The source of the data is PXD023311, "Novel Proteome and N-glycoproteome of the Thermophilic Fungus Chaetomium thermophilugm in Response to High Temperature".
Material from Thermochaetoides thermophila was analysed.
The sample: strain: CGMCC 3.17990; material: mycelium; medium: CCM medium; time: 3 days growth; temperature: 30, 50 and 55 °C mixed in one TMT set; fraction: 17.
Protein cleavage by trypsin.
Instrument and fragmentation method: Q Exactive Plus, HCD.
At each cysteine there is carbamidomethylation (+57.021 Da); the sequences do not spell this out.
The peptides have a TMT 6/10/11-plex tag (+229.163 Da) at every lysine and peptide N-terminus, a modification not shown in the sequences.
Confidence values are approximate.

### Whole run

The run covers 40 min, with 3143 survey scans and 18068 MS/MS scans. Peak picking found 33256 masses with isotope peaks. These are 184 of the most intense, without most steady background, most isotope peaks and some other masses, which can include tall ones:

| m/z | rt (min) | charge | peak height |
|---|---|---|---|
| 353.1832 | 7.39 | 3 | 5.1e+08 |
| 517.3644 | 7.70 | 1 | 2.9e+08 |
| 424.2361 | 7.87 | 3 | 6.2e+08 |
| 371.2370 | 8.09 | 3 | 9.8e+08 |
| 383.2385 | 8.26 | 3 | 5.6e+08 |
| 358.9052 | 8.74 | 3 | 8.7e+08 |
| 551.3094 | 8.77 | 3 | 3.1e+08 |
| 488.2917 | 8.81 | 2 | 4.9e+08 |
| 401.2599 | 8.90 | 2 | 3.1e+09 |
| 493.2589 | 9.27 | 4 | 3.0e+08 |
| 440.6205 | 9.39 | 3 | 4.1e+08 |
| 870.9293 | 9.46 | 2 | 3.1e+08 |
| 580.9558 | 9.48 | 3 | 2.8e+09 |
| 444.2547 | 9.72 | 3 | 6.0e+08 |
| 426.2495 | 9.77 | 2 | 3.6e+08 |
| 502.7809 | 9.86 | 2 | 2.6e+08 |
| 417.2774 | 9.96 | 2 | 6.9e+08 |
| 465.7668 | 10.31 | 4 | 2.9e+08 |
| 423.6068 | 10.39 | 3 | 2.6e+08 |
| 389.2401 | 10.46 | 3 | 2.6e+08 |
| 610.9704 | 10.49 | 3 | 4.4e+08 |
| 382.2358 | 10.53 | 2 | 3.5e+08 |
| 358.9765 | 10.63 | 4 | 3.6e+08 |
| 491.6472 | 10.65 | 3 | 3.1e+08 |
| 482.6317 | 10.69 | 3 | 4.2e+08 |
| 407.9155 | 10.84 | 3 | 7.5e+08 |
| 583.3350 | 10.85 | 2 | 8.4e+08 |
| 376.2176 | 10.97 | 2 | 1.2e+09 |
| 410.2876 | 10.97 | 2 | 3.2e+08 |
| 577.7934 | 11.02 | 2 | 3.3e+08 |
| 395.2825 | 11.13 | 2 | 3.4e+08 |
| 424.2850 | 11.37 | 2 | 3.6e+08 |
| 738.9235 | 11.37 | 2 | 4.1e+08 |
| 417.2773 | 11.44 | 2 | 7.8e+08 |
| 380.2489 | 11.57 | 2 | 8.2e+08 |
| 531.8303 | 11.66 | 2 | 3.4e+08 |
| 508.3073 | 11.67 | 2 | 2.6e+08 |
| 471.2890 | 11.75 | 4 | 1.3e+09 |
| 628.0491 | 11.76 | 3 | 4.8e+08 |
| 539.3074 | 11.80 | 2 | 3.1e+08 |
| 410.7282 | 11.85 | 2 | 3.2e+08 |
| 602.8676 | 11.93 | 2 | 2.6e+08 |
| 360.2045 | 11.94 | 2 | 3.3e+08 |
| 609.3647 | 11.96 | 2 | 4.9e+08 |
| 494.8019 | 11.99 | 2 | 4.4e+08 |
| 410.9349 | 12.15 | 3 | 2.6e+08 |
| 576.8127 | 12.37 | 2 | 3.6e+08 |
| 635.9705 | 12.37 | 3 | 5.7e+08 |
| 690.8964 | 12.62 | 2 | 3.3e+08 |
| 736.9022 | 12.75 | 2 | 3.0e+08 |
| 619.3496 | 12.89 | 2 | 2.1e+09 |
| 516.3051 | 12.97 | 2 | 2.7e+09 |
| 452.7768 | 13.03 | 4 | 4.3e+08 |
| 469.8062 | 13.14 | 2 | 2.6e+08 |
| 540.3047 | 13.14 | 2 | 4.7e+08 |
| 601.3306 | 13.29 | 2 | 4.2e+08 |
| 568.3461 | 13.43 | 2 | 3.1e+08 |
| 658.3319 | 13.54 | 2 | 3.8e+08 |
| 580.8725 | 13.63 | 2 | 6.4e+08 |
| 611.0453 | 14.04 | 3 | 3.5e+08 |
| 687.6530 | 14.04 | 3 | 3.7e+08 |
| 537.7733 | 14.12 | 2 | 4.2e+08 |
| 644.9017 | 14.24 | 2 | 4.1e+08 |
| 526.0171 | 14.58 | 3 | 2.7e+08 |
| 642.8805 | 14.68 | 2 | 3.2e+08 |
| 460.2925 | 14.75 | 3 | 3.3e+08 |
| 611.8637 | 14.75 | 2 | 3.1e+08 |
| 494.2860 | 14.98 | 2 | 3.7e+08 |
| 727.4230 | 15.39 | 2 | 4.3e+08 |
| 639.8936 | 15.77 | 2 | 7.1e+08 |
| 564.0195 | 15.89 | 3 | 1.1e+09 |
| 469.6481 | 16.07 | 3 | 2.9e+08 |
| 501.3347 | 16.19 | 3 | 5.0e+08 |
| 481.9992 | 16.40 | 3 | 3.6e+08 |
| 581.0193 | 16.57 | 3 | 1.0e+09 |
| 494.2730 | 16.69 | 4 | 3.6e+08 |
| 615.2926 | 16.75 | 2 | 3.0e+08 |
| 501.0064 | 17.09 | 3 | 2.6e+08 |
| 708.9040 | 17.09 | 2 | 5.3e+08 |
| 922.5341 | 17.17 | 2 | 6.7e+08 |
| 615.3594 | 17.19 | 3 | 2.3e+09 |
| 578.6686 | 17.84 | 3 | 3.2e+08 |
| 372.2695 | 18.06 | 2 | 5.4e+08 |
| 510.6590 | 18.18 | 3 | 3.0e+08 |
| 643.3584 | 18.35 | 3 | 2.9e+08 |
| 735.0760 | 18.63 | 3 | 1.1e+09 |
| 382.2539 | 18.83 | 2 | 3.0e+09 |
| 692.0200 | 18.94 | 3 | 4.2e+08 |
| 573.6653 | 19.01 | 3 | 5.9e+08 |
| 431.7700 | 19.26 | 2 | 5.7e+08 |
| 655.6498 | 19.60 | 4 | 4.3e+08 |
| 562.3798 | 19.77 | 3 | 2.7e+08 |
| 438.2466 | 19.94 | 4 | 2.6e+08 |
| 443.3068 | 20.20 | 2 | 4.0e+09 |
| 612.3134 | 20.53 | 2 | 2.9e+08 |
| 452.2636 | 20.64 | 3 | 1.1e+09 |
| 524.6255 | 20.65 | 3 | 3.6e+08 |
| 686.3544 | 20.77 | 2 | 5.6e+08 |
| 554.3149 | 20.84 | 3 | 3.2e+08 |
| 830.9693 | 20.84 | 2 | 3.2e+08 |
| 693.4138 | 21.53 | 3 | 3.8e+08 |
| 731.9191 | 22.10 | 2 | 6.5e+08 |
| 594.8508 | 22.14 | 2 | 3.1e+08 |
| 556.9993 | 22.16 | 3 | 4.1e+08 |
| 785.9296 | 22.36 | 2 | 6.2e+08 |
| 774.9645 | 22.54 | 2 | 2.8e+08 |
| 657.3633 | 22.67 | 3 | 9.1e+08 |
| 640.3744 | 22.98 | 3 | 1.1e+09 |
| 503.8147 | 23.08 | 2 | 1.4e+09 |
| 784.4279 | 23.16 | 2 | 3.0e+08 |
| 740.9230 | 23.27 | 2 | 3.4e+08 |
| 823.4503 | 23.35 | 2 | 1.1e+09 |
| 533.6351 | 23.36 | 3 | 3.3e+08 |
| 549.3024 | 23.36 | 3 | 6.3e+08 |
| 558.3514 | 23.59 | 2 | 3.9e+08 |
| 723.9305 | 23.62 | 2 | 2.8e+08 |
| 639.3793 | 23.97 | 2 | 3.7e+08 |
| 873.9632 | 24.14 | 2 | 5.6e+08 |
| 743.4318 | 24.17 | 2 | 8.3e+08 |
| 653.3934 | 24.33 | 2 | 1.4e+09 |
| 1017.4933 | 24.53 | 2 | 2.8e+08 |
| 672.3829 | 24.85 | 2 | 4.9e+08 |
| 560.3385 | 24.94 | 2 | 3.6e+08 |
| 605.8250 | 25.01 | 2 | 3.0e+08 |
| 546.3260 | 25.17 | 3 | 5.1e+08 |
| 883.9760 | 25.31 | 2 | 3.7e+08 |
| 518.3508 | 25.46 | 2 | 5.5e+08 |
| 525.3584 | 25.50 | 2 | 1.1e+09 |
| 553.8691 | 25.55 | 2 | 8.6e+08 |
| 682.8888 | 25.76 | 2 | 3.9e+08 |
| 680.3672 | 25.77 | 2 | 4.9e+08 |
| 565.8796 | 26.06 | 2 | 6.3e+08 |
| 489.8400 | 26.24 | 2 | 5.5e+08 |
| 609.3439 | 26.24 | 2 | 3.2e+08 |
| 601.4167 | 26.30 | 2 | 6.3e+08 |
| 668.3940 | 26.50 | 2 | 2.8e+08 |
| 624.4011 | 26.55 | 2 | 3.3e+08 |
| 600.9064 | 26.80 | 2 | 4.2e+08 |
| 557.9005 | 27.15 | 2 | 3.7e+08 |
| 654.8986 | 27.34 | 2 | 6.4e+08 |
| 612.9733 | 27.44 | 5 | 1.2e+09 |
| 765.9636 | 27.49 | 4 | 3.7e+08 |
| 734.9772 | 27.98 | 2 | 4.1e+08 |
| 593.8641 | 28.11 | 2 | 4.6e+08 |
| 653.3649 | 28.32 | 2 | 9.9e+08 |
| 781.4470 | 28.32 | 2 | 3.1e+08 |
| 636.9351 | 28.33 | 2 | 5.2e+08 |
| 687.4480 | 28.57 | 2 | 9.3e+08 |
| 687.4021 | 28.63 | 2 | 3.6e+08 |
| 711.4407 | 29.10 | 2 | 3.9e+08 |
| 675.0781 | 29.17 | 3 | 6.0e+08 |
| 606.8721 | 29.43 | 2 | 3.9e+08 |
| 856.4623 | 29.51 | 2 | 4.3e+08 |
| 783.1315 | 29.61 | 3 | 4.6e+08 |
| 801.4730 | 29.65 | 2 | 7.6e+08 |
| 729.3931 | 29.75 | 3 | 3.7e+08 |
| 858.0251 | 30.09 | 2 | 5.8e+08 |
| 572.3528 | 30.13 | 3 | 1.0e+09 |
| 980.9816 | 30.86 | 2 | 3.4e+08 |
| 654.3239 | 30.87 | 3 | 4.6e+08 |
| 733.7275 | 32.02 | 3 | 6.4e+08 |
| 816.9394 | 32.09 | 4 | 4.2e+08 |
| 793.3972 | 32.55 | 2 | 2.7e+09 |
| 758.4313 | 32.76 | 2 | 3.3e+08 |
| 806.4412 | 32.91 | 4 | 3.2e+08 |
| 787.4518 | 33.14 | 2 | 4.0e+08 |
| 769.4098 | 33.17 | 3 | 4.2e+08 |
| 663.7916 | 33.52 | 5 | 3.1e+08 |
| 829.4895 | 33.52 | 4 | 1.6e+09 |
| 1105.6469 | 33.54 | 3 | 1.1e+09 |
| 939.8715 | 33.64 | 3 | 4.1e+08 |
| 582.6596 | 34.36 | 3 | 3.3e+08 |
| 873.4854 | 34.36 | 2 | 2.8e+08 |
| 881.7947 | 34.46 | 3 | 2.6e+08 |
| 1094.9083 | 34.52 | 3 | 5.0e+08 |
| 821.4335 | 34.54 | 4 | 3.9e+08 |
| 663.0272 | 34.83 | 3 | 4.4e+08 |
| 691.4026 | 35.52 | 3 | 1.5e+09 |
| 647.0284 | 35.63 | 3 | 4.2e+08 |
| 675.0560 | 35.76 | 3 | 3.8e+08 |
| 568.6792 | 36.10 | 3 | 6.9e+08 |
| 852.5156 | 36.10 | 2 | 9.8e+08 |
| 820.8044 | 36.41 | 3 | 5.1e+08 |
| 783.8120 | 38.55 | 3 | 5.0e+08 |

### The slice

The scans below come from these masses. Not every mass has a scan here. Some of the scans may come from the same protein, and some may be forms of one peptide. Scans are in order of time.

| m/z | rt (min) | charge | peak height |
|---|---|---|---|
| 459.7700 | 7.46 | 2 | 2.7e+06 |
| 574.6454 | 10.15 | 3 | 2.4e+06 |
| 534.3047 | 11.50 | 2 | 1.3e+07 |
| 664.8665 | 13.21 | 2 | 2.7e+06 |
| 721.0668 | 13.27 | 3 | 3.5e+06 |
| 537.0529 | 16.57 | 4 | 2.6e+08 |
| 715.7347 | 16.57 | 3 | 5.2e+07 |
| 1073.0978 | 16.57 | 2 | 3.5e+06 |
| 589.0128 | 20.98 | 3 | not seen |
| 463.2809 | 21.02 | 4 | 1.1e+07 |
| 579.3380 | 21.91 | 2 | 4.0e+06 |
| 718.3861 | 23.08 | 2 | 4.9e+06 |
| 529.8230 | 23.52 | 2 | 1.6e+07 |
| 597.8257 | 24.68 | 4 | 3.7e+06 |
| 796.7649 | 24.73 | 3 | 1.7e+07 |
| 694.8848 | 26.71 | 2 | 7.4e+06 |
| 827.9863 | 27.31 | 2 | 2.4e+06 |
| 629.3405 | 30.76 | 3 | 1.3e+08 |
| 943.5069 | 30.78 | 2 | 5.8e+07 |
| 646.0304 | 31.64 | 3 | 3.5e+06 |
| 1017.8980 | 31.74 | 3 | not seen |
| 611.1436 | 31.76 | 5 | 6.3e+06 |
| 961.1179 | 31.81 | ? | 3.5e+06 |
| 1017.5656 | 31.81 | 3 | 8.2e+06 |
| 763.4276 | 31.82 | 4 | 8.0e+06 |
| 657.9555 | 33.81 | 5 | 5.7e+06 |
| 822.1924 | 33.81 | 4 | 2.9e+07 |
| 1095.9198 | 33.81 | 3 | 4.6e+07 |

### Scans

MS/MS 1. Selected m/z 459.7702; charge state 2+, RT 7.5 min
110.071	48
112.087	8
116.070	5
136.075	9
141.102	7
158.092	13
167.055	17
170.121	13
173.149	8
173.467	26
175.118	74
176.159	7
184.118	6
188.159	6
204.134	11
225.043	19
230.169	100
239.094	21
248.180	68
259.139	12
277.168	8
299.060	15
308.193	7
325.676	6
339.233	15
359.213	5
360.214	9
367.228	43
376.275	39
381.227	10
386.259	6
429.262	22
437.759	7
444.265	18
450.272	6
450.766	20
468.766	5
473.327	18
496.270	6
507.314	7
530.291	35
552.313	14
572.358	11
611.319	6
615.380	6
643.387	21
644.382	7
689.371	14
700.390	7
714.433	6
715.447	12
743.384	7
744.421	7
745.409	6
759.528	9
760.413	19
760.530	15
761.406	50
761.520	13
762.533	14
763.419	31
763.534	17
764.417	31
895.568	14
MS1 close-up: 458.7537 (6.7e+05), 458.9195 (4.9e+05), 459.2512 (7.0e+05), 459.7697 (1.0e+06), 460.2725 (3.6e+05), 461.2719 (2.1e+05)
Plausible peptides: unknown

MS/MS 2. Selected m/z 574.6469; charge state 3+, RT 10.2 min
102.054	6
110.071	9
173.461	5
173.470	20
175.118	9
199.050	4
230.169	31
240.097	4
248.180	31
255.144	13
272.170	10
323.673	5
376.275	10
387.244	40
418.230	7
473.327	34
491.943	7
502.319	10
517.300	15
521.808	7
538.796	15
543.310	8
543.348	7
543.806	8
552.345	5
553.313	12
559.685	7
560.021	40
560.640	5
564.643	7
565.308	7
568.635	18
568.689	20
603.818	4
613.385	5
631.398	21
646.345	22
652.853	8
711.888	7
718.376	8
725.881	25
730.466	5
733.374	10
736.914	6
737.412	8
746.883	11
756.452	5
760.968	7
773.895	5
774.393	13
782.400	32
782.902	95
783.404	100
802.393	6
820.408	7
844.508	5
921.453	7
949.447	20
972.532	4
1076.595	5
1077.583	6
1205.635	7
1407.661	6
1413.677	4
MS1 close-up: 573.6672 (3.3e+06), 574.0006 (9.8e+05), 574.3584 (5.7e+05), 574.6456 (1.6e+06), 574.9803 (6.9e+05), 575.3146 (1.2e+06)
Plausible peptides:
#1 GMVESSESGKPR	very high, 99%
Protein: CCZ1/INTU/HSP4 first Longin domain-containing protein (CTHT_0050970, G0SD94, Chaetomium thermophilum)
Assignments: 102.054 [immonium E], 175.118 [y1], 230.169 [whole tag], 255.144 [y2-NH3], 272.170 [y2], 387.244 [y5++], 418.230 [b2], 502.319 [int. SGK], 517.300 [b3], 538.796 [y8++], 568.635 [parent-H2O+++], 646.345 [b4], 652.853 [y10++], 718.376 [y11++], 725.881 [b10++], 733.374 [b5], 756.452 [y5-NH3], 802.393 [b6-H2O], 820.408 [b6], 921.453 [a7], 949.447 [b7], 972.532 [y7-NH3], 1076.595 [y8], 1205.635 [y9]

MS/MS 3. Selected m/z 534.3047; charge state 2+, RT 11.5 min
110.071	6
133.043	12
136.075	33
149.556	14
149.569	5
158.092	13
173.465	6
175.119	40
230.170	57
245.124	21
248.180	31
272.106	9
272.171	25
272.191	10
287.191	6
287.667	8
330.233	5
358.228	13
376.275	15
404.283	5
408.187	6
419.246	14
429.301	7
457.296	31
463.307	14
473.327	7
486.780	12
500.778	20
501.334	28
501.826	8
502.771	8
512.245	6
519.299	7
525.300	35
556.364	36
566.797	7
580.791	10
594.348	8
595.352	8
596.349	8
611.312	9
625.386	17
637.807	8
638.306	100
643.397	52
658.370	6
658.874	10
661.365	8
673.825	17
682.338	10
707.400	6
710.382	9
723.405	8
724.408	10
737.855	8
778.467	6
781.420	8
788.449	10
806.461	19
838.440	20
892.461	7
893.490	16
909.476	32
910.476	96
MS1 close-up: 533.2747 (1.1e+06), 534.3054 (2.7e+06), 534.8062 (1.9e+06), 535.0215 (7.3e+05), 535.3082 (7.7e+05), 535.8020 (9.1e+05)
Plausible peptides:
#1 GAVVSYSR	very high, 99%
Protein: Acylglycerone-phosphate reductase-like protein (CTHT_0037250, G0S7W7, Chaetomium thermophilum)
Assignments: 136.075 [immonium Y], 158.092 [y1-NH3], 175.119 [y1], 230.170 [whole tag], 245.124 [y2-NH3], 287.191 [b1], 330.233 [a2], 358.228 [b2], 408.187 [y3-NH3], 429.301 [a3], 457.296 [b3], 512.245 [y4], 525.300 [parent-H2O++], 556.364 [b4], 611.312 [y5], 625.386 [b5-H2O], 643.397 [b5], 710.382 [y6], 778.467 [a6], 781.420 [y7], 788.449 [b6-H2O], 806.461 [b6], 893.490 [b7]

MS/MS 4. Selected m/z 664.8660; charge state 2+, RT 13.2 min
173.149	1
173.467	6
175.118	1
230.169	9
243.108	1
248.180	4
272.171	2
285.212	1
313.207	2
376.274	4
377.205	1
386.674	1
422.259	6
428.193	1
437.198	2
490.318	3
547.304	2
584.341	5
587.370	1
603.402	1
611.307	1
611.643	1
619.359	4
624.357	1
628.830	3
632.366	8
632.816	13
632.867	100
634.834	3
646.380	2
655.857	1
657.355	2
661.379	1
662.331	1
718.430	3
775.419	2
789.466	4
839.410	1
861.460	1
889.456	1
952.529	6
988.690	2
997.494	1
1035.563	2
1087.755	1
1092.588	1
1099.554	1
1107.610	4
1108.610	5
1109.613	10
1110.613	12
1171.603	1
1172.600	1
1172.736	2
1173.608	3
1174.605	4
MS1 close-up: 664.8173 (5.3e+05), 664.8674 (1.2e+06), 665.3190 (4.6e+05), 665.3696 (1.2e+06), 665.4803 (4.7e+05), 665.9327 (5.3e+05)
Plausible peptides:
#1 M(+15.99)AYDAGVK	low, 50%
Protein: Translation initiation factor IF-2, mitochondrial (CTHT_0017450, G0S2J5, Chaetomium thermophilum), if the peptide is right
Assignments: 230.169 [whole tag], 376.274 [y1], 377.205 [b1], 547.304 [b3-CH4SO], 603.402 [y4], 611.307 [b3], 632.867 [parent-CH4SO++], 655.857 [parent-H2O++], 662.331 [b4-CH4SO], 718.430 [y5], 889.456 [b7-CH4SO], 952.529 [y7]

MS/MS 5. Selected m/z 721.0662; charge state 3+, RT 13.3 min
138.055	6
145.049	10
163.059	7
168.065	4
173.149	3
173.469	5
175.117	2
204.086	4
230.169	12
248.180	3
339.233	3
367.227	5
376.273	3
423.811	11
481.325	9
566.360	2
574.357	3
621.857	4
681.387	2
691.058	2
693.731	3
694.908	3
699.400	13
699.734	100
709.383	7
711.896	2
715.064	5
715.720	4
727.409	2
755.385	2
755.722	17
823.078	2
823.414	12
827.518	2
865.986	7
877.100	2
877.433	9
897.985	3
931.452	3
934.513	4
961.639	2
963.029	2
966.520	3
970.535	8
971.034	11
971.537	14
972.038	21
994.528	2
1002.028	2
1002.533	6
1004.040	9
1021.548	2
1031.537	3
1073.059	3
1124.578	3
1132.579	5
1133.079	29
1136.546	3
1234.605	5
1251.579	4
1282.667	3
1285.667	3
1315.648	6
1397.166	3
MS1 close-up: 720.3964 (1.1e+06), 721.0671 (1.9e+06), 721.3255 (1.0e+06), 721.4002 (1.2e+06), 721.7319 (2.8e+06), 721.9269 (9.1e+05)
Plausible peptides:
#1 HGGIDAM(+15.99)SADDLKK	high, 90%
Protein: Ribosomal protein (CTHT_0023560, G0S4Z9, Chaetomium thermophilum)
Assignments: 230.169 [whole tag], 339.233 [a1], 367.227 [b1], 376.273 [y1], 423.811 [y3++], 481.325 [y4++], 574.357 [y6++], 681.387 [a5], 699.734 [parent-CH4SO+++], 709.383 [b5], 715.064 [parent-H2O+++], 865.986 [y13-CH4SO++], 897.985 [y13++], 961.639 [y4], 1136.546 [b10-CH4SO], 1251.579 [b11-CH4SO]

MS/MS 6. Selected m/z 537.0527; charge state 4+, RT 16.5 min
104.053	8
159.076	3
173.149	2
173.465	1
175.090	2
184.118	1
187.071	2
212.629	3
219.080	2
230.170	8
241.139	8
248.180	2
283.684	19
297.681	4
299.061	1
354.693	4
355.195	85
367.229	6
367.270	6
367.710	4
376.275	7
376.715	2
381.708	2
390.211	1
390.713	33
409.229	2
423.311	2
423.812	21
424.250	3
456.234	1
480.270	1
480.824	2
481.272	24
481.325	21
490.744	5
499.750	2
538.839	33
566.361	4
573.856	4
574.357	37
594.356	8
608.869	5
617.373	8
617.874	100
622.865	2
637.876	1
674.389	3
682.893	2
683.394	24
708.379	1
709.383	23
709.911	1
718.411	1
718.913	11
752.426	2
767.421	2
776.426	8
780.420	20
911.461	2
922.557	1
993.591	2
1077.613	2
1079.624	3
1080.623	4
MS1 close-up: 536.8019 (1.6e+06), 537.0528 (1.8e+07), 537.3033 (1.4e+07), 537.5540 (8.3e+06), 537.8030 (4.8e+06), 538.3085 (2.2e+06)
Against scan 5, this peptide measures about 16.00 Da lighter. Shared peaks include scan 5's b1, b5, y1, y3++, y4++ and y6++.
Plausible peptides:
#1 HGGIDAMSADDLKK	very high, 99%
Protein: Ribosomal protein (CTHT_0023560, G0S4Z9, Chaetomium thermophilum)
Assignments: 104.053 [immonium M], 159.076 [int. SA], 184.118 [b1++], 187.071 [int. DA], 212.629 [b2++], 219.080 [int. MS], 230.170 [whole tag], 241.139 [b3++], 297.681 [b4++], 355.195 [b5++], 367.229 [b1], 367.270 [y2++], 376.275 [y1], 381.708 [b6-H2O++], 390.713 [b6++], 423.812 [y3++], 424.250 [b2], 456.234 [b7++], 481.272 [b3], 481.325 [y4++], 490.744 [b8-H2O++], 499.750 [b8++], 538.839 [y5++], 566.361 [a4], 574.357 [y6++], 594.356 [b4], 608.869 [y7-H2O++], 617.874 [y7++], 674.389 [y8-H2O++], 683.394 [y8++], 709.383 [b5], 709.911 [y9-H2O++], 718.913 [y9++], 752.426 [a6], 767.421 [y10-H2O++], 776.426 [y10++], 780.420 [b6], 911.461 [b7]

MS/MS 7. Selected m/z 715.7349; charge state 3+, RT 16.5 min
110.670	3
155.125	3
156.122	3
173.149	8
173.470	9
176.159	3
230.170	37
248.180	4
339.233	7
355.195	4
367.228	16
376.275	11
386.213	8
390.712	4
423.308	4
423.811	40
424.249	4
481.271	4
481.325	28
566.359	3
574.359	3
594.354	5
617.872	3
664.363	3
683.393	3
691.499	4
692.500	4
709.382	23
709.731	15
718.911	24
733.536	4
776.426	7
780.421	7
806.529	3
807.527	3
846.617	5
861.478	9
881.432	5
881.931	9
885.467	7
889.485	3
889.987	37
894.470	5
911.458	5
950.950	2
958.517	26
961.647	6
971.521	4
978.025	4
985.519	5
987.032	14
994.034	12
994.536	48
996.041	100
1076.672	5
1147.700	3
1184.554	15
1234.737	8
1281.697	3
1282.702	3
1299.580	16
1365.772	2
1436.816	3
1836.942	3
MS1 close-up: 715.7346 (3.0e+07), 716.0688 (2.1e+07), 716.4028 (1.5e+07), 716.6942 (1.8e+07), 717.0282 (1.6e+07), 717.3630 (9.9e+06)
Same neutral mass as scan 6, in a different charge state and at about the same time. Recurring here: scan 6's y1, y3++, y4++, y6++, y7++, y8++, y9++ and y10++.
Plausible peptides:
#1 HGGIDAMSADDLKK	very high, 99%
Protein: Ribosomal protein (CTHT_0023560, G0S4Z9, Chaetomium thermophilum)
Assignments: 230.170 [whole tag], 339.233 [a1], 355.195 [b5++], 367.228 [b1], 376.275 [y1], 390.712 [b6++], 423.811 [y3++], 424.249 [b2], 481.271 [b3], 481.325 [y4++], 566.359 [a4], 574.359 [y6++], 594.354 [b4], 617.872 [y7++], 683.393 [y8++], 709.382 [b5], 709.731 [parent-H2O+++], 718.911 [y9++], 733.536 [y2], 776.426 [y10++], 780.421 [b6], 846.617 [y3], 861.478 [y12++], 885.467 [b13++], 889.987 [y13++], 911.458 [b7], 961.647 [y4], 1076.672 [y5], 1147.700 [y6], 1184.554 [b10], 1234.737 [y7], 1299.580 [b11], 1365.772 [y8], 1436.816 [y9]

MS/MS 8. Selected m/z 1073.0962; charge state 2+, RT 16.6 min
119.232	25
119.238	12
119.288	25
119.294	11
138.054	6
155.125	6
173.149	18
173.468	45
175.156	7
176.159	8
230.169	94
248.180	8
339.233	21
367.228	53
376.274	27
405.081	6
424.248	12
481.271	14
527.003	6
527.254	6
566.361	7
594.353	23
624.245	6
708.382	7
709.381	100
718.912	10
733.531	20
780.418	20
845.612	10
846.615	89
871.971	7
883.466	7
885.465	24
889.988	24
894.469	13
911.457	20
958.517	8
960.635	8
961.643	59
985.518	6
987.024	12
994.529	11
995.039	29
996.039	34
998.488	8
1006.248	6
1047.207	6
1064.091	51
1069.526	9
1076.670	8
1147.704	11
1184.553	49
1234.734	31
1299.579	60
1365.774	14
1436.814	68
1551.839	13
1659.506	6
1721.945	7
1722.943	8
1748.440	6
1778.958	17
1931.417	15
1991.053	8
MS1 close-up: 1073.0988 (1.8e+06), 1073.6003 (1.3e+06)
Same neutral mass as scan 6, in a different charge state and at about the same time. Recurring here: scan 6's b2, b3, b4, b5, b6, b7, y1 and y9++.
Plausible peptides:
#1 HGGIDAMSADDLKK	very high, 99%
Protein: Ribosomal protein (CTHT_0023560, G0S4Z9, Chaetomium thermophilum)
Assignments: 230.169 [whole tag], 339.233 [a1], 367.228 [b1], 376.274 [y1], 424.248 [b2], 481.271 [b3], 566.361 [a4], 594.353 [b4], 709.381 [b5], 718.912 [y9++], 733.531 [y2], 780.418 [b6], 846.615 [y3], 883.466 [a7], 885.465 [b13++], 889.988 [y13++], 911.457 [b7], 961.643 [y4], 998.488 [b8], 1064.091 [parent-H2O++], 1069.526 [b9], 1076.670 [y5], 1147.704 [y6], 1184.553 [b10], 1234.734 [y7], 1299.579 [b11], 1365.774 [y8], 1436.814 [y9], 1551.839 [y10], 1721.945 [y12], 1722.943 [y12 isotope], 1778.958 [y13]

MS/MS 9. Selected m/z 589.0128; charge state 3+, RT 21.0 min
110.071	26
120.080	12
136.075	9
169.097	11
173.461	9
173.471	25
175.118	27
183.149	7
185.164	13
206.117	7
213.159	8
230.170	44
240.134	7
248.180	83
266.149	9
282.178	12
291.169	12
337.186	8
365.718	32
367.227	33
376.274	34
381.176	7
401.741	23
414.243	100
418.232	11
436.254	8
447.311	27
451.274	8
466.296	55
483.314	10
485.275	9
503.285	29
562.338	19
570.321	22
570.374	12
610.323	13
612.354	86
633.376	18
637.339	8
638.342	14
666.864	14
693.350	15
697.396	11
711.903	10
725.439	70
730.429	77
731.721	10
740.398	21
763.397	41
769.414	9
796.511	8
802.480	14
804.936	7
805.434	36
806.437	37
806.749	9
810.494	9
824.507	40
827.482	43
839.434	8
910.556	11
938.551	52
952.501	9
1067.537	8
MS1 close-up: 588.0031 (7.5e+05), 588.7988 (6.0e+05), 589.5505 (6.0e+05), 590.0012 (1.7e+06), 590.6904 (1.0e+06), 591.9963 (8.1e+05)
Plausible peptides:
#1 GPVELVNPPADAK	very high, 99%
Protein: Putative tRNA-binding protein (CTHT_0035530, G0S6Y9, Chaetomium thermophilum)
Assignments: 169.097 [int. PA], 185.164 [int. LV-CO], 213.159 [int. LV], 230.170 [whole tag], 266.149 [int. PPA], 365.718 [y5++], 376.274 [y1], 381.176 [int. PPAD], 414.243 [y6++], 447.311 [y2], 483.314 [b3], 562.338 [y3], 612.354 [b4], 633.376 [y4], 725.439 [b5], 730.429 [y5], 796.511 [a6], 824.507 [b6], 827.482 [y6], 910.556 [a7], 938.551 [b7]

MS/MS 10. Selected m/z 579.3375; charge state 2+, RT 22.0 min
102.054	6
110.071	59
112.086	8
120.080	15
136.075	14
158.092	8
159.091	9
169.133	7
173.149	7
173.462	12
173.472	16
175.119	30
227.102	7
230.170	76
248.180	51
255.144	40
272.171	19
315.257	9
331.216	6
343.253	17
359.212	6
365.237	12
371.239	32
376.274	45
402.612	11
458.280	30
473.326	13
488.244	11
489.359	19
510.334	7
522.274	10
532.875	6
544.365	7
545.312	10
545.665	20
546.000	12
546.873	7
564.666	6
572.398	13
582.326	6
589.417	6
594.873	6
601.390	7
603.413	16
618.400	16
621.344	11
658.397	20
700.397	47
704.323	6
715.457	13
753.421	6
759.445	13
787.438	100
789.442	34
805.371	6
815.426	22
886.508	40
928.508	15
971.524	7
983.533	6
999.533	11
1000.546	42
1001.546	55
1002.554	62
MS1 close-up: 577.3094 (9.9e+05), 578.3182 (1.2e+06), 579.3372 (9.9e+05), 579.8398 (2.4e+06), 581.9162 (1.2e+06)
Plausible peptides:
#1 LDSLEVPR	very high, 99%
Protein: RNA polymerase-like protein (CTHT_0045980, G0S9I2, Chaetomium thermophilum)
Assignments: 102.054 [immonium E], 112.086 [immonium R-NH3], 158.092 [y1-NH3], 175.119 [y1], 230.170 [whole tag], 255.144 [y2-NH3], 272.171 [y2], 315.257 [a1], 343.253 [b1], 371.239 [y3], 458.280 [b2], 545.312 [b3], 658.397 [b4], 700.397 [y6], 759.445 [a5], 787.438 [b5], 815.426 [y7], 886.508 [b6]

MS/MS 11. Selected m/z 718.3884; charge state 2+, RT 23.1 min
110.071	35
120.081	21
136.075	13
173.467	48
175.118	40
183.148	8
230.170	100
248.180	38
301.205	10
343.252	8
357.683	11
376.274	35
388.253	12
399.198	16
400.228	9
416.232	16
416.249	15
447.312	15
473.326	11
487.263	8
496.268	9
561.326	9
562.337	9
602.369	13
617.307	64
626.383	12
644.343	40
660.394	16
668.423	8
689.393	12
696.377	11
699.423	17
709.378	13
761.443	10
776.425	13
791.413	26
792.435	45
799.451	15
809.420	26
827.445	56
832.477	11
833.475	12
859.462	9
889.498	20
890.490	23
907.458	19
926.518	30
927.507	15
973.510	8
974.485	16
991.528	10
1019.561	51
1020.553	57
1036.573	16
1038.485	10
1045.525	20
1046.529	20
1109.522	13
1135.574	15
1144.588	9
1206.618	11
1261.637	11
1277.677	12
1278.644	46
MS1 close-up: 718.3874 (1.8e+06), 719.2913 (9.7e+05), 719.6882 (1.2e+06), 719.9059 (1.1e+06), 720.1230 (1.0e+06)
Plausible peptides:
#1 ADLDFVTAQAR	very high, 99%
Protein: PPM-type phosphatase domain-containing protein (CTHT_0006930, G0RYJ6, Chaetomium thermophilum)
Assignments: 120.081 [immonium F], 175.118 [y1], 230.170 [whole tag], 301.205 [b1], 416.232 [b2], 644.343 [b4], 709.378 [parent-H2O++], 791.413 [b5], 792.435 [y7], 907.458 [y8], 973.510 [b7-H2O], 991.528 [b7], 1020.553 [y9], 1135.574 [y10]

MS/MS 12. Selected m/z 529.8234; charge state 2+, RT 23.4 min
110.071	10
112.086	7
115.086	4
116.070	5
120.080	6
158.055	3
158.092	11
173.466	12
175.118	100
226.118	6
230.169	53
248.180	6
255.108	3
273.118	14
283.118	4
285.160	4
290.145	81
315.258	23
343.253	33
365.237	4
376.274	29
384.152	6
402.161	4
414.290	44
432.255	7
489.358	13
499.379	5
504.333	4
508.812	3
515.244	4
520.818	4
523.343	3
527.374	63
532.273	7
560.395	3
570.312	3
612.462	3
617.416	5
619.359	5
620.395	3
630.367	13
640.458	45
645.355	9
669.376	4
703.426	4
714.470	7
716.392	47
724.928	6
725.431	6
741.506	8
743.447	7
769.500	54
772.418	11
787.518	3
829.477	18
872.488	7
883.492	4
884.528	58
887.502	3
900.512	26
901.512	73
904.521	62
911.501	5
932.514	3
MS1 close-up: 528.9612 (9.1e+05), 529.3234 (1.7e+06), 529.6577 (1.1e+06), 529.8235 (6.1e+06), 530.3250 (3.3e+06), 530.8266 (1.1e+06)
Plausible peptides:
#1 IAILEDR	very high, 99%
Protein: Uncharacterized protein (CTHT_0011630, G0S0Y0, Chaetomium thermophilum)
Assignments: 112.086 [immonium R-NH3], 158.092 [y1-NH3], 175.118 [y1], 230.169 [whole tag], 273.118 [y2-NH3], 290.145 [y2], 315.258 [a1], 343.253 [b1], 402.161 [y3-NH3], 414.290 [b2], 499.379 [a3], 515.244 [y4-NH3], 520.818 [parent-H2O++], 527.374 [b3], 532.273 [y4], 612.462 [a4], 640.458 [b4], 645.355 [y5], 716.392 [y6], 741.506 [a5], 769.500 [b5], 884.528 [b6]

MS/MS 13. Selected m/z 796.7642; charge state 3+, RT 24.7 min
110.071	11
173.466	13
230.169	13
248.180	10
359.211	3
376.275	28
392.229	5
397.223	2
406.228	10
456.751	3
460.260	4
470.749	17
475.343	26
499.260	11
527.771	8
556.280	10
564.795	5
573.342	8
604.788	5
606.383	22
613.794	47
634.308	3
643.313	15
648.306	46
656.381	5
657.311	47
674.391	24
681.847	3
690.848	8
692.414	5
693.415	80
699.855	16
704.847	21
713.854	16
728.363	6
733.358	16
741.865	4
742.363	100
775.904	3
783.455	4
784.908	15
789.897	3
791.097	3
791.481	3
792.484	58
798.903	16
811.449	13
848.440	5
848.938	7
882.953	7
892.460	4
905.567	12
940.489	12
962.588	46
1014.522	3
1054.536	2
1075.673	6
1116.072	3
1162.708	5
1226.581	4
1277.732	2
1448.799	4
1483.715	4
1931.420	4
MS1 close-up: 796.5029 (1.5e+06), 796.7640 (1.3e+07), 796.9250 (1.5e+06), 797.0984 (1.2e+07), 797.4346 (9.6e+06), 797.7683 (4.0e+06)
Plausible peptides:
#1 ETLTHEGGGDSLGIVSMVK	very high, 99%
Protein: Carboxylic ester hydrolase (CTHT_0019650, G0S349, Chaetomium thermophilum)
Assignments: 110.071 [immonium H], 230.169 [whole tag], 359.211 [b1], 376.275 [y1], 397.223 [b5-H2O++], 406.228 [b5++], 460.260 [b2], 470.749 [b6++], 475.343 [y2], 499.260 [b7++], 527.771 [b8++], 556.280 [b9++], 573.342 [b3], 604.788 [b10-H2O++], 606.383 [y3], 613.794 [b10++], 648.306 [b11-H2O++], 656.381 [b4-H2O], 657.311 [b11++], 674.391 [b4], 693.415 [y4], 704.847 [b12-H2O++], 713.854 [b12++], 733.358 [b13-H2O++], 742.363 [b13++], 783.455 [a5], 789.897 [b14-H2O++], 792.484 [y5], 798.903 [b14++], 811.449 [b5], 848.440 [b15++], 848.938 [y15-H2O++], 882.953 [b16-H2O++], 905.567 [y6], 940.489 [b6], 962.588 [y7], 1054.536 [b8], 1075.673 [y8], 1162.708 [y9], 1226.581 [b10], 1277.732 [y10], 1448.799 [y13], 1483.715 [b13]

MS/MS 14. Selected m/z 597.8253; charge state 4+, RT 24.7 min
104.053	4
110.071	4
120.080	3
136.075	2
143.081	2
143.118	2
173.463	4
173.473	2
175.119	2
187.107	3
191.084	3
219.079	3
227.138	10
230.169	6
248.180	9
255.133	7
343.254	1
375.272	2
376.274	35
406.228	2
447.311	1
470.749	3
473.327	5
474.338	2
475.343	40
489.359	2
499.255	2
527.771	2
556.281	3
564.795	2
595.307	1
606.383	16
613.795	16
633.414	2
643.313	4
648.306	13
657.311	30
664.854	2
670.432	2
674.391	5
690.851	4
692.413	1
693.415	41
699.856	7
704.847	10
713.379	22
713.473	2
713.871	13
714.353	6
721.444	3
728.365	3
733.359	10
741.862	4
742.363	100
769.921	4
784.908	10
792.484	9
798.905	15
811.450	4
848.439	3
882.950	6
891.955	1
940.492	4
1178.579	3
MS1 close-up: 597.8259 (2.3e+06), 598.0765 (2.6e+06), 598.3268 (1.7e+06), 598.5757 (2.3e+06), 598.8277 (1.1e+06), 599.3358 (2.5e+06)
Same neutral mass as scan 13, in a different charge state and at about the same time. The peaks in common include scan 13's b13++, b14++, b15++, y1, y2, y3, y4 and y5.
Plausible peptides:
#1 ETLTHEGGGDSLGIVSMVK	very high, 99%
Protein: Carboxylic ester hydrolase (CTHT_0019650, G0S349, Chaetomium thermophilum)
Assignments: 104.053 [immonium M], 110.071 [immonium H], 187.107 [int. VS], 191.084 [int. SM-CO], 219.079 [int. SM], 230.169 [whole tag], 376.274 [y1], 406.228 [b5++], 470.749 [b6++], 475.343 [y2], 499.255 [b7++], 527.771 [b8++], 556.281 [b9++], 606.383 [y3], 613.795 [b10++], 648.306 [b11-H2O++], 657.311 [b11++], 674.391 [b4], 693.415 [y4], 704.847 [b12-H2O++], 733.359 [b13-H2O++], 742.363 [b13++], 792.484 [y5], 798.905 [b14++], 811.450 [b5], 848.439 [b15++], 882.950 [b16-H2O++], 891.955 [b16++], 940.492 [b6]

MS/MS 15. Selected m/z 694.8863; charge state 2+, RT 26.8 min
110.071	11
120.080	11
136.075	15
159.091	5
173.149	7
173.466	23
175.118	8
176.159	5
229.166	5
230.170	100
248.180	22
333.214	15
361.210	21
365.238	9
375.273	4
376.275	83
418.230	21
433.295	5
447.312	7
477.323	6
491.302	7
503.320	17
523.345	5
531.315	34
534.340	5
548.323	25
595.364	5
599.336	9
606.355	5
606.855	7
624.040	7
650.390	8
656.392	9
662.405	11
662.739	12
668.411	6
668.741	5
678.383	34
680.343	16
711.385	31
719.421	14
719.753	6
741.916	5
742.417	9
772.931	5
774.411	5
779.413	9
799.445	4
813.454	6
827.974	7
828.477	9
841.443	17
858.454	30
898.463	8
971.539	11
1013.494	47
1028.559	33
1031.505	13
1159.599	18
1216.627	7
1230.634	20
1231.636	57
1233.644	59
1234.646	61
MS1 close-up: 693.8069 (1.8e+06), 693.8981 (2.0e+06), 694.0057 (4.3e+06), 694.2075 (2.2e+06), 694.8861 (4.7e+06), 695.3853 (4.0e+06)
Plausible peptides:
#1 MGLFYGDK	very high, 99%
Protein: 26S proteasome regulatory subunit-like protein (CTHT_0044010, G0S8Z7, Chaetomium thermophilum)
Assignments: 120.080 [immonium F], 136.075 [immonium Y], 230.170 [whole tag], 333.214 [a1], 361.210 [b1], 376.275 [y1], 418.230 [b2], 491.302 [y2], 503.320 [a3], 531.315 [b3], 548.323 [y3], 650.390 [a4], 678.383 [b4], 711.385 [y4], 813.454 [a5], 841.443 [b5], 858.454 [y5], 898.463 [b6], 971.539 [y6], 1013.494 [b7], 1028.559 [y7]

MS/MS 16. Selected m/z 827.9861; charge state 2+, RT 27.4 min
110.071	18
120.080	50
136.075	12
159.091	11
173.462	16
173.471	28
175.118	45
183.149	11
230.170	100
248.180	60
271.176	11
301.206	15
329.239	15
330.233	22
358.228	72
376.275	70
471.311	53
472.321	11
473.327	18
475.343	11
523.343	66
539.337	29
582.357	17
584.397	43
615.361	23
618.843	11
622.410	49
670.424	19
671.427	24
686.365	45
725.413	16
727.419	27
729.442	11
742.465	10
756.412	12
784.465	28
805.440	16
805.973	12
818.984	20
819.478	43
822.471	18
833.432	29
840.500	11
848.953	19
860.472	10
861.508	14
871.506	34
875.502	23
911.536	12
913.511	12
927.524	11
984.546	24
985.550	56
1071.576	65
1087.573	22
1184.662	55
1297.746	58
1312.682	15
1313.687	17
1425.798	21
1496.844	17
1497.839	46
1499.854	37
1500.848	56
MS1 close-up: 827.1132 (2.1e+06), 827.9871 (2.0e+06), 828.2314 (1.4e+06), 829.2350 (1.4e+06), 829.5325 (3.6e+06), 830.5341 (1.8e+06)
Plausible peptides:
#1 QLLSAENPTALLR	very high, 99%
Protein: Sodium/hydrogen exchanger (CTHT_0027200, G0S6X4, Chaetomium thermophilum)
Assignments: 175.118 [y1], 230.170 [whole tag], 271.176 [y2-NH3], 330.233 [a1], 358.228 [b1], 471.311 [b2], 472.321 [y4], 584.397 [b3], 670.424 [y6], 671.427 [b4], 742.465 [b5], 784.465 [y7], 818.984 [parent-H2O++], 819.478 [parent-NH3++], 871.506 [b6], 913.511 [y8], 984.546 [y9], 985.550 [b7], 1071.576 [y10], 1184.662 [y11], 1297.746 [y12]

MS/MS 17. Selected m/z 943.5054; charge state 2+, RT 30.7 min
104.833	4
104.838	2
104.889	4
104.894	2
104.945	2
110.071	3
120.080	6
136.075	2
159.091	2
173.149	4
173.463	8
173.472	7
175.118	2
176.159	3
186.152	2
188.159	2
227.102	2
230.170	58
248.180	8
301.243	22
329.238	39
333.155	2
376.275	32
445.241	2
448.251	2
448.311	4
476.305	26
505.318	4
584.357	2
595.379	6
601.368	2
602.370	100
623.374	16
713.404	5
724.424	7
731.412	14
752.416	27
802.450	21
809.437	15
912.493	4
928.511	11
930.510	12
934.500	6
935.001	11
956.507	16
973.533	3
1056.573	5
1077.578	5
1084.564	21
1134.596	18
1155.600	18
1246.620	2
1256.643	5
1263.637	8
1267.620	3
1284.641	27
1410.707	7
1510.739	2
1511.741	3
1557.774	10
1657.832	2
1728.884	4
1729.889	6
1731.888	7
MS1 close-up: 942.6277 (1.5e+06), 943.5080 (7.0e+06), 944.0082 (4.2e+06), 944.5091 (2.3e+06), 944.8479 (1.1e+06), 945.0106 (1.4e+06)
Plausible peptides:
#1 VFFEGFQAEPEK	very high, 99%
Protein: Putative tRNA-binding protein (CTHT_0035530, G0S6Y9, Chaetomium thermophilum)
Assignments: 120.080 [immonium F], 227.102 [int. EP], 230.170 [whole tag], 301.243 [a1], 329.238 [b1], 333.155 [int. GFQ], 376.275 [y1], 448.311 [a2], 476.305 [b2], 505.318 [y2], 584.357 [y3-H2O], 595.379 [a3], 602.370 [y3], 623.374 [b3], 713.404 [y4-H2O], 724.424 [a4], 731.412 [y4], 752.416 [b4], 802.450 [y5], 809.437 [b5], 912.493 [y6-H2O], 928.511 [a6], 930.510 [y6], 934.500 [parent-H2O++], 935.001 [parent-NH3++], 956.507 [b6], 1056.573 [a7], 1077.578 [y7], 1084.564 [b7], 1134.596 [y8], 1155.600 [b8], 1246.620 [y9-NH3], 1256.643 [a9], 1263.637 [y9], 1267.620 [b9-NH3], 1284.641 [b9], 1410.707 [y10], 1510.739 [b11], 1511.741 [b11 isotope], 1557.774 [y11]

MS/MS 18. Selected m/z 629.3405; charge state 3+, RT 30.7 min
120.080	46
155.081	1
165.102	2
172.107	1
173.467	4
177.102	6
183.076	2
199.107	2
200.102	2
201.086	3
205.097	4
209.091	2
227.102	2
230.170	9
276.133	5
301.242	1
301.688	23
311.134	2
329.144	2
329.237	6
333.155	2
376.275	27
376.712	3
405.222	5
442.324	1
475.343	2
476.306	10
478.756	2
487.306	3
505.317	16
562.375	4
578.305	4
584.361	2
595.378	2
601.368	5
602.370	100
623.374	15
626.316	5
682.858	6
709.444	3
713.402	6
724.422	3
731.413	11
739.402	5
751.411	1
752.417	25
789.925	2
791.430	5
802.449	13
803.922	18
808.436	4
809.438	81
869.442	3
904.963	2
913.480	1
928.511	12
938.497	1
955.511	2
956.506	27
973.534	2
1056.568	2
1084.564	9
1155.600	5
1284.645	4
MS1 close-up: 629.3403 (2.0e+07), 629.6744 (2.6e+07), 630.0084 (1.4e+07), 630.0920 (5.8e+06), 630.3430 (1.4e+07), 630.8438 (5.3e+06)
Same neutral mass as scan 17, at another charge and at about the same time. Shared peaks include scan 17's b7, b8, b9, y1, y2, y3, y4 and y5.
Plausible peptides:
#1 VFFEGFQAEPEK	very high, 99%
Protein: Putative tRNA-binding protein (CTHT_0035530, G0S6Y9, Chaetomium thermophilum)
Assignments: 120.080 [immonium F], 172.107 [int. QA-CO], 177.102 [int. GF-CO], 183.076 [int. AE-H2O], 199.107 [int. EP-CO], 200.102 [int. QA], 201.086 [int. AE], 205.097 [int. GF], 209.091 [int. EP-H2O], 227.102 [int. EP], 230.170 [whole tag], 276.133 [int. FQ], 301.242 [a1], 301.688 [y3++], 311.134 [int. QAE-H2O], 329.144 [int. QAE], 329.237 [b1], 333.155 [int. GFQ], 376.275 [y1], 476.306 [b2], 487.306 [y2-H2O], 505.317 [y2], 584.361 [y3-H2O], 595.378 [a3], 602.370 [y3], 623.374 [b3], 713.402 [y4-H2O], 724.422 [a4], 731.413 [y4], 752.417 [b4], 791.430 [b5-H2O], 802.449 [y5], 809.438 [b5], 913.480 [y6-NH3], 928.511 [a6], 938.497 [b6-H2O], 956.506 [b6], 1056.568 [a7], 1084.564 [b7], 1155.600 [b8], 1284.645 [b9]

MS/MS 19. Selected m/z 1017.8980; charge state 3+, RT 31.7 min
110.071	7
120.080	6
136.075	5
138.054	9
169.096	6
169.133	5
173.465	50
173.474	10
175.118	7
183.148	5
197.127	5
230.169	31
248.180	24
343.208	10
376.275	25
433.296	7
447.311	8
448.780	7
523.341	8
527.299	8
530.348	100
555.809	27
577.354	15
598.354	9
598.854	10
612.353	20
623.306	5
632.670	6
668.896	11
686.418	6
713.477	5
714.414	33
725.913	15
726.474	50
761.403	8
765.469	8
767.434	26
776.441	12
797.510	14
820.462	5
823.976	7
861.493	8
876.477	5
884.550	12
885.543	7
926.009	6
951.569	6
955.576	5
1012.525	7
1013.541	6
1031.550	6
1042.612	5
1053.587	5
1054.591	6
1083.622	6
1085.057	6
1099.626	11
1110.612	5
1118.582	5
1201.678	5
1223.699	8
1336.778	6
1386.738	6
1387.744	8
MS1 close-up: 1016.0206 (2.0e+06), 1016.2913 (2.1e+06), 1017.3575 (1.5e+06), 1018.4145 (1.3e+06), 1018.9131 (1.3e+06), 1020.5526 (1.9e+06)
Plausible peptides:
#1 YLAHPIEGILNTIGETGSASAPVPGK selected as M+1	very high, 99%
Protein: 26S proteasome regulatory subunit-like protein (CTHT_0044010, G0S8Z7, Chaetomium thermophilum)
Assignments: 110.071 [immonium H], 136.075 [immonium Y], 169.096 [int. AP], 169.133 [int. PV-CO], 197.127 [int. PV], 230.169 [whole tag], 376.275 [y1], 433.296 [y2], 527.299 [b7++], 530.348 [y3], 555.809 [b8++], 577.354 [b3], 612.353 [b9++], 668.896 [b10++], 686.418 [a4], 714.414 [b4], 725.913 [b11++], 726.474 [y5], 767.434 [b12-H2O++], 776.441 [b12++], 797.510 [y6], 823.976 [b13-H2O++], 861.493 [b14++], 884.550 [y7], 926.009 [b15++], 955.576 [y8], 1042.612 [y9], 1053.587 [b7], 1054.591 [b7 isotope], 1099.626 [y10], 1110.612 [b8], 1118.582 [b20-H2O++], 1223.699 [b9], 1336.778 [b10], 1386.738 [y13], 1387.744 [y13 isotope]

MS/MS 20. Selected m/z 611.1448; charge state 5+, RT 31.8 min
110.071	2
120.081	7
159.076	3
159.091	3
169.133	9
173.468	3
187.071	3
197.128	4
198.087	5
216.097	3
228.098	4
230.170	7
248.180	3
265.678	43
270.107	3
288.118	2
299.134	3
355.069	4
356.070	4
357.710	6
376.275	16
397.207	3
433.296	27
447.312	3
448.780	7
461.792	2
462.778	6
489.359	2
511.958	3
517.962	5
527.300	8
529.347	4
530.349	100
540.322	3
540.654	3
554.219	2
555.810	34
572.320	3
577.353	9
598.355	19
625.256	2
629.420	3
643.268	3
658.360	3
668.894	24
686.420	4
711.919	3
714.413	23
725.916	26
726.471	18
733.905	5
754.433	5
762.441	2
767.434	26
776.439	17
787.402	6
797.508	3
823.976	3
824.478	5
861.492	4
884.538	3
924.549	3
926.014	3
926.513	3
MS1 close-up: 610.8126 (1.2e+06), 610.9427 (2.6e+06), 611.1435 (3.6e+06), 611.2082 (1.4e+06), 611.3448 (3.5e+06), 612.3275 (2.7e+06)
Plausible peptides:
#1 YLAHPIEGILNTIGETGSASAPVPGK selected as M+1	very high, 99%
Protein: 26S proteasome regulatory subunit-like protein (CTHT_0044010, G0S8Z7, Chaetomium thermophilum)
Assignments: 110.071 [immonium H], 159.076 [int. TG], 169.133 [int. PV-CO], 187.071 [int. EG], 197.128 [int. PV], 198.087 [int. NT-H2O], 216.097 [int. NT], 230.170 [whole tag], 265.678 [y3++], 270.107 [int. GET-H2O], 288.118 [int. GET], 357.710 [b4++], 376.275 [y1], 397.207 [int. PIEG], 433.296 [y2], 462.778 [b6++], 527.300 [b7++], 530.349 [y3], 555.810 [b8++], 577.353 [b3], 629.420 [y4], 668.894 [b10++], 686.420 [a4], 714.413 [b4], 725.916 [b11++], 726.471 [y5], 767.434 [b12-H2O++], 776.439 [b12++], 797.508 [y6], 823.976 [b13-H2O++], 824.478 [b13-H2O++ isotope], 861.492 [b14++], 884.538 [y7], 924.549 [b6], 926.014 [b15++], 926.513 [b15++ isotope]

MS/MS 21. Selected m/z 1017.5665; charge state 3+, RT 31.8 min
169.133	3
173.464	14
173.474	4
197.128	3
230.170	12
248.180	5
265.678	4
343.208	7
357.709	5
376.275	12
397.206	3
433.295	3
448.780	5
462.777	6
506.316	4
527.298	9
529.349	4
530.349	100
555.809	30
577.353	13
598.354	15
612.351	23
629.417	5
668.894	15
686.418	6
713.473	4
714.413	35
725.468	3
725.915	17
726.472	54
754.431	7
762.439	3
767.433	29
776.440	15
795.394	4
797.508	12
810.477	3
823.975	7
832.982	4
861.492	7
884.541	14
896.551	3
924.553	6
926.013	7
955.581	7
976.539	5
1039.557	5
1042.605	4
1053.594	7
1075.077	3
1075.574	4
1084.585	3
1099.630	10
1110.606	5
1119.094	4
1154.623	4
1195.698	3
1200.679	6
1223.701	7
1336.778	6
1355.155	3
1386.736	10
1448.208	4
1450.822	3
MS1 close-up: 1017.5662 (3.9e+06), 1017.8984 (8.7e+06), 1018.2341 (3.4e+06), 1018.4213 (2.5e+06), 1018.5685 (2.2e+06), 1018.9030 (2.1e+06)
Plausible peptides:
#1 YLAHPIEGILNTIGETGSASAPVPGK	very high, 99%
Protein: 26S proteasome regulatory subunit-like protein (CTHT_0044010, G0S8Z7, Chaetomium thermophilum)
Assignments: 169.133 [int. PV-CO], 197.128 [int. PV], 230.170 [whole tag], 265.678 [y3++], 357.709 [b4++], 376.275 [y1], 397.206 [int. PIEG], 433.295 [y2], 462.777 [b6++], 506.316 [b2], 527.298 [b7++], 530.349 [y3], 555.809 [b8++], 577.353 [b3], 612.351 [b9++], 629.417 [y4], 668.894 [b10++], 686.418 [a4], 714.413 [b4], 725.915 [b11++], 726.472 [y5], 767.433 [b12-H2O++], 776.440 [b12++], 797.508 [y6], 823.975 [b13-H2O++], 832.982 [b13++], 861.492 [b14++], 884.541 [y7], 896.551 [a6], 924.553 [b6], 926.013 [b15++], 955.581 [y8], 976.539 [b16++], 1039.557 [b18-H2O++], 1042.605 [y9], 1053.594 [b7], 1075.077 [b19-H2O++], 1075.574 [b19-NH3++], 1099.630 [y10], 1110.606 [b8], 1119.094 [b20-NH3++], 1195.698 [a9], 1200.679 [y11], 1223.701 [b9], 1336.778 [b10], 1386.736 [y13], 1450.822 [b11]

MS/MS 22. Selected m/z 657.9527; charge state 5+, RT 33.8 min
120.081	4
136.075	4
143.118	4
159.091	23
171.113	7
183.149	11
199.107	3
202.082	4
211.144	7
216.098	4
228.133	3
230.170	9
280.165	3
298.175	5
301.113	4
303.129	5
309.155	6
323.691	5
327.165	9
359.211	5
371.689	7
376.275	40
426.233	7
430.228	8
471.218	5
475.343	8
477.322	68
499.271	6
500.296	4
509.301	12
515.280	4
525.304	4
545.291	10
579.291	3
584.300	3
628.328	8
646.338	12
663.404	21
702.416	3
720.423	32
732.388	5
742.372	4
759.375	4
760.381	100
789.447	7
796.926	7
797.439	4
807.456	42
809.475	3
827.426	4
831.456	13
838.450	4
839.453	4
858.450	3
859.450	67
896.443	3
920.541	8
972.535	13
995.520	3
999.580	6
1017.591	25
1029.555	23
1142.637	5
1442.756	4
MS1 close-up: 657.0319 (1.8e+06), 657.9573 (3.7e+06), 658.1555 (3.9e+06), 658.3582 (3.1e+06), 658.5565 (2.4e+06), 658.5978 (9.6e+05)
Plausible peptides:
#1 EWTNVLGLGDQPTQVVSNTPLSGWTK	very high, 99%
Protein: Carboxylic ester hydrolase (CTHT_0019650, G0S349, Chaetomium thermophilum)
Assignments: 143.118 [int. LG-CO], 159.091 [immonium W], 171.113 [int. LG], 183.149 [int. PL-CO], 199.107 [int. PT], 202.082 [int. SN], 211.144 [int. PL], 216.098 [int. TN], 228.133 [int. QV], 230.170 [whole tag], 280.165 [int. PLS-H2O], 298.175 [int. PLS], 301.113 [int. GDQ], 303.129 [int. SNT], 309.155 [int. QPT-H2O], 323.691 [y3-NH3++], 327.165 [int. QPT], 359.211 [b1], 376.275 [y1], 426.233 [int. PTQV], 477.322 [y2], 500.296 [y7-H2O++], 509.301 [y7++], 525.304 [int. PTQVV], 545.291 [b2], 628.328 [b3-H2O], 646.338 [b3], 663.404 [y3], 702.416 [y4-H2O], 720.423 [y4], 732.388 [a4], 742.372 [b4-H2O], 760.381 [b4], 789.447 [y5-H2O], 807.456 [y5], 831.456 [a5], 859.450 [b5], 920.541 [y6], 972.535 [b6], 999.580 [y7-H2O], 1017.591 [y7], 1029.555 [b7], 1142.637 [b8], 1442.756 [b11]

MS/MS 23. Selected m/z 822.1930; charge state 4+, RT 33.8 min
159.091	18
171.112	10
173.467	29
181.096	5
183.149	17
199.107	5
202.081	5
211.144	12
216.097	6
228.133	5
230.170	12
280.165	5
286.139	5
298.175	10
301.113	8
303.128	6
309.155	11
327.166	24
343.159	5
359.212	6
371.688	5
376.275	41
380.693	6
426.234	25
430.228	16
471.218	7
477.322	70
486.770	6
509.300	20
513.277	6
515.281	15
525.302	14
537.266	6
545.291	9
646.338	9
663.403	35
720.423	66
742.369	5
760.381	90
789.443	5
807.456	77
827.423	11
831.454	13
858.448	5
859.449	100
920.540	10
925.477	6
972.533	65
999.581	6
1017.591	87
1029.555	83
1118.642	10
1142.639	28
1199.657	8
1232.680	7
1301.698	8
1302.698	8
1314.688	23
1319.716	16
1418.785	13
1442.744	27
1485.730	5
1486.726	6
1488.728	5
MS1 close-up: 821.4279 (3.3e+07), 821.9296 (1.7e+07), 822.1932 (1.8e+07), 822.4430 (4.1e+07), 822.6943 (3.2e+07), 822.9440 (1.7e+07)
The same neutral mass as scan 22, at another charge and at about the same time. Recurring here: that scan's y1, y2, y3, y4, y5, y6, y7 and y7++.
Plausible peptides:
#1 EWTNVLGLGDQPTQVVSNTPLSGWTK	very high, 99%
Protein: Carboxylic ester hydrolase (CTHT_0019650, G0S349, Chaetomium thermophilum)
Assignments: 159.091 [immonium W], 171.112 [int. LG], 181.096 [int. PT-H2O], 183.149 [int. PL-CO], 199.107 [int. PT], 202.081 [int. SN], 211.144 [int. PL], 216.097 [int. TN], 228.133 [int. QV], 230.170 [whole tag], 280.165 [int. PLS-H2O], 286.139 [int. LGD], 298.175 [int. PLS], 301.113 [int. GDQ], 303.128 [int. SNT], 309.155 [int. QPT-H2O], 327.166 [int. QPT], 343.159 [int. GLGD], 359.212 [b1], 376.275 [y1], 426.234 [int. PTQV], 477.322 [y2], 509.300 [y7++], 525.302 [int. PTQVV], 545.291 [b2], 646.338 [b3], 663.403 [y3], 720.423 [y4], 742.369 [b4-H2O], 760.381 [b4], 789.443 [y5-H2O], 807.456 [y5], 831.454 [a5], 859.449 [b5], 920.540 [y6], 972.533 [b6], 999.581 [y7-H2O], 1017.591 [y7], 1029.555 [b7], 1118.642 [y8], 1142.639 [b8], 1199.657 [b9], 1232.680 [y9], 1301.698 [y10-H2O], 1302.698 [y10-NH3], 1314.688 [b10], 1319.716 [y10], 1418.785 [y11], 1442.744 [b11]

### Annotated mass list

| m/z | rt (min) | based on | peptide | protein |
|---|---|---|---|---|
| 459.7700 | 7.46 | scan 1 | unassigned | - |
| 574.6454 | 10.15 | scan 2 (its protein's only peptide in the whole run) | GMVESSESGKPR | CCZ1/INTU/HSP4 first Longin domain-containing protein (G0SD94) (rests on one peptide) |
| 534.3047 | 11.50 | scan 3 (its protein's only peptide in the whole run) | GAVVSYSR | Acylglycerone-phosphate reductase-like protein (G0S7W7) (rests on one peptide) |
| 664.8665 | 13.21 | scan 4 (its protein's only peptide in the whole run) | M(+15.99)AYDAGVK (uncertain) | Translation initiation factor IF-2, mitochondrial (G0S2J5), if the peptide is right (rests on one peptide) |
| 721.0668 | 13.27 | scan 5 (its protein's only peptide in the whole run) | HGGIDAM(+15.99)SADDLKK | Ribosomal protein (G0S4Z9) (rests on one peptide) |
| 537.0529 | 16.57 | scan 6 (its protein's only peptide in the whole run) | HGGIDAMSADDLKK | Ribosomal protein (G0S4Z9) (rests on one peptide) |
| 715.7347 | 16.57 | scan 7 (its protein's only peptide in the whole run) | HGGIDAMSADDLKK | Ribosomal protein (G0S4Z9) (rests on one peptide) |
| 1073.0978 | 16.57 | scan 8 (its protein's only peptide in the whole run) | HGGIDAMSADDLKK | Ribosomal protein (G0S4Z9) (rests on one peptide) |
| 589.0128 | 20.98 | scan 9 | GPVELVNPPADAK | Putative tRNA-binding protein (G0S6Y9) |
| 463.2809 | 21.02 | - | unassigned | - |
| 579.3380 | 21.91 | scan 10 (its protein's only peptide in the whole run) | LDSLEVPR | RNA polymerase-like protein (G0S9I2) (rests on one peptide) |
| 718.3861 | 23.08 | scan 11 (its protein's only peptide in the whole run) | ADLDFVTAQAR | PPM-type phosphatase domain-containing protein (G0RYJ6) (rests on one peptide) |
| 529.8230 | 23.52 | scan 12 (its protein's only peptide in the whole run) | IAILEDR | Uncharacterized protein (G0S0Y0) (rests on one peptide) |
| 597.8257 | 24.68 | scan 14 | ETLTHEGGGDSLGIVSMVK | Carboxylic ester hydrolase (G0S349) |
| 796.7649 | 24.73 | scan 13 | ETLTHEGGGDSLGIVSMVK | Carboxylic ester hydrolase (G0S349) |
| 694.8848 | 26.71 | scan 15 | MGLFYGDK | 26S proteasome regulatory subunit-like protein (G0S8Z7) |
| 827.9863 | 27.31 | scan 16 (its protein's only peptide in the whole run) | QLLSAENPTALLR | Sodium/hydrogen exchanger (G0S6X4) (rests on one peptide) |
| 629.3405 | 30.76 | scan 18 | VFFEGFQAEPEK | Putative tRNA-binding protein (G0S6Y9) |
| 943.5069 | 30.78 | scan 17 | VFFEGFQAEPEK | Putative tRNA-binding protein (G0S6Y9) |
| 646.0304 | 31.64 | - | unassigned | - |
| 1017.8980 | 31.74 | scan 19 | YLAHPIEGILNTIGETGSASAPVPGK selected as M+1 | 26S proteasome regulatory subunit-like protein (G0S8Z7) |
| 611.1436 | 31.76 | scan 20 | YLAHPIEGILNTIGETGSASAPVPGK selected as M+1 | 26S proteasome regulatory subunit-like protein (G0S8Z7) |
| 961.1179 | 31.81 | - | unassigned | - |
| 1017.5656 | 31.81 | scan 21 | YLAHPIEGILNTIGETGSASAPVPGK | 26S proteasome regulatory subunit-like protein (G0S8Z7) |
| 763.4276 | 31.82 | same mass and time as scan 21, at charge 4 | YLAHPIEGILNTIGETGSASAPVPGK | 26S proteasome regulatory subunit-like protein (G0S8Z7) |
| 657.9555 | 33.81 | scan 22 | EWTNVLGLGDQPTQVVSNTPLSGWTK | Carboxylic ester hydrolase (G0S349) |
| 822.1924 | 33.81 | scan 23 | EWTNVLGLGDQPTQVVSNTPLSGWTK | Carboxylic ester hydrolase (G0S349) |
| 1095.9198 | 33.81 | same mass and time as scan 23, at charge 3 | EWTNVLGLGDQPTQVVSNTPLSGWTK | Carboxylic ester hydrolase (G0S349) |

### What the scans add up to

- Scans 9, 17 and 18: 2 peptides of Putative tRNA-binding protein (CTHT_0035530, G0S6Y9, Chaetomium thermophilum). These scans cover residues 316-328 and 333-344 of its 406 residues.
- Scans 13, 14, 22 and 23: 2 peptides of Carboxylic ester hydrolase (CTHT_0019650, G0S349, Chaetomium thermophilum). These scans cover residues 101-119 and 237-262 of its 395 residues.
- Scans 15, 19, 20 and 21: 2 peptides of 26S proteasome regulatory subunit-like protein (CTHT_0044010, G0S8Z7, Chaetomium thermophilum). These scans cover residues 54-79 and 186-193 of its 495 residues.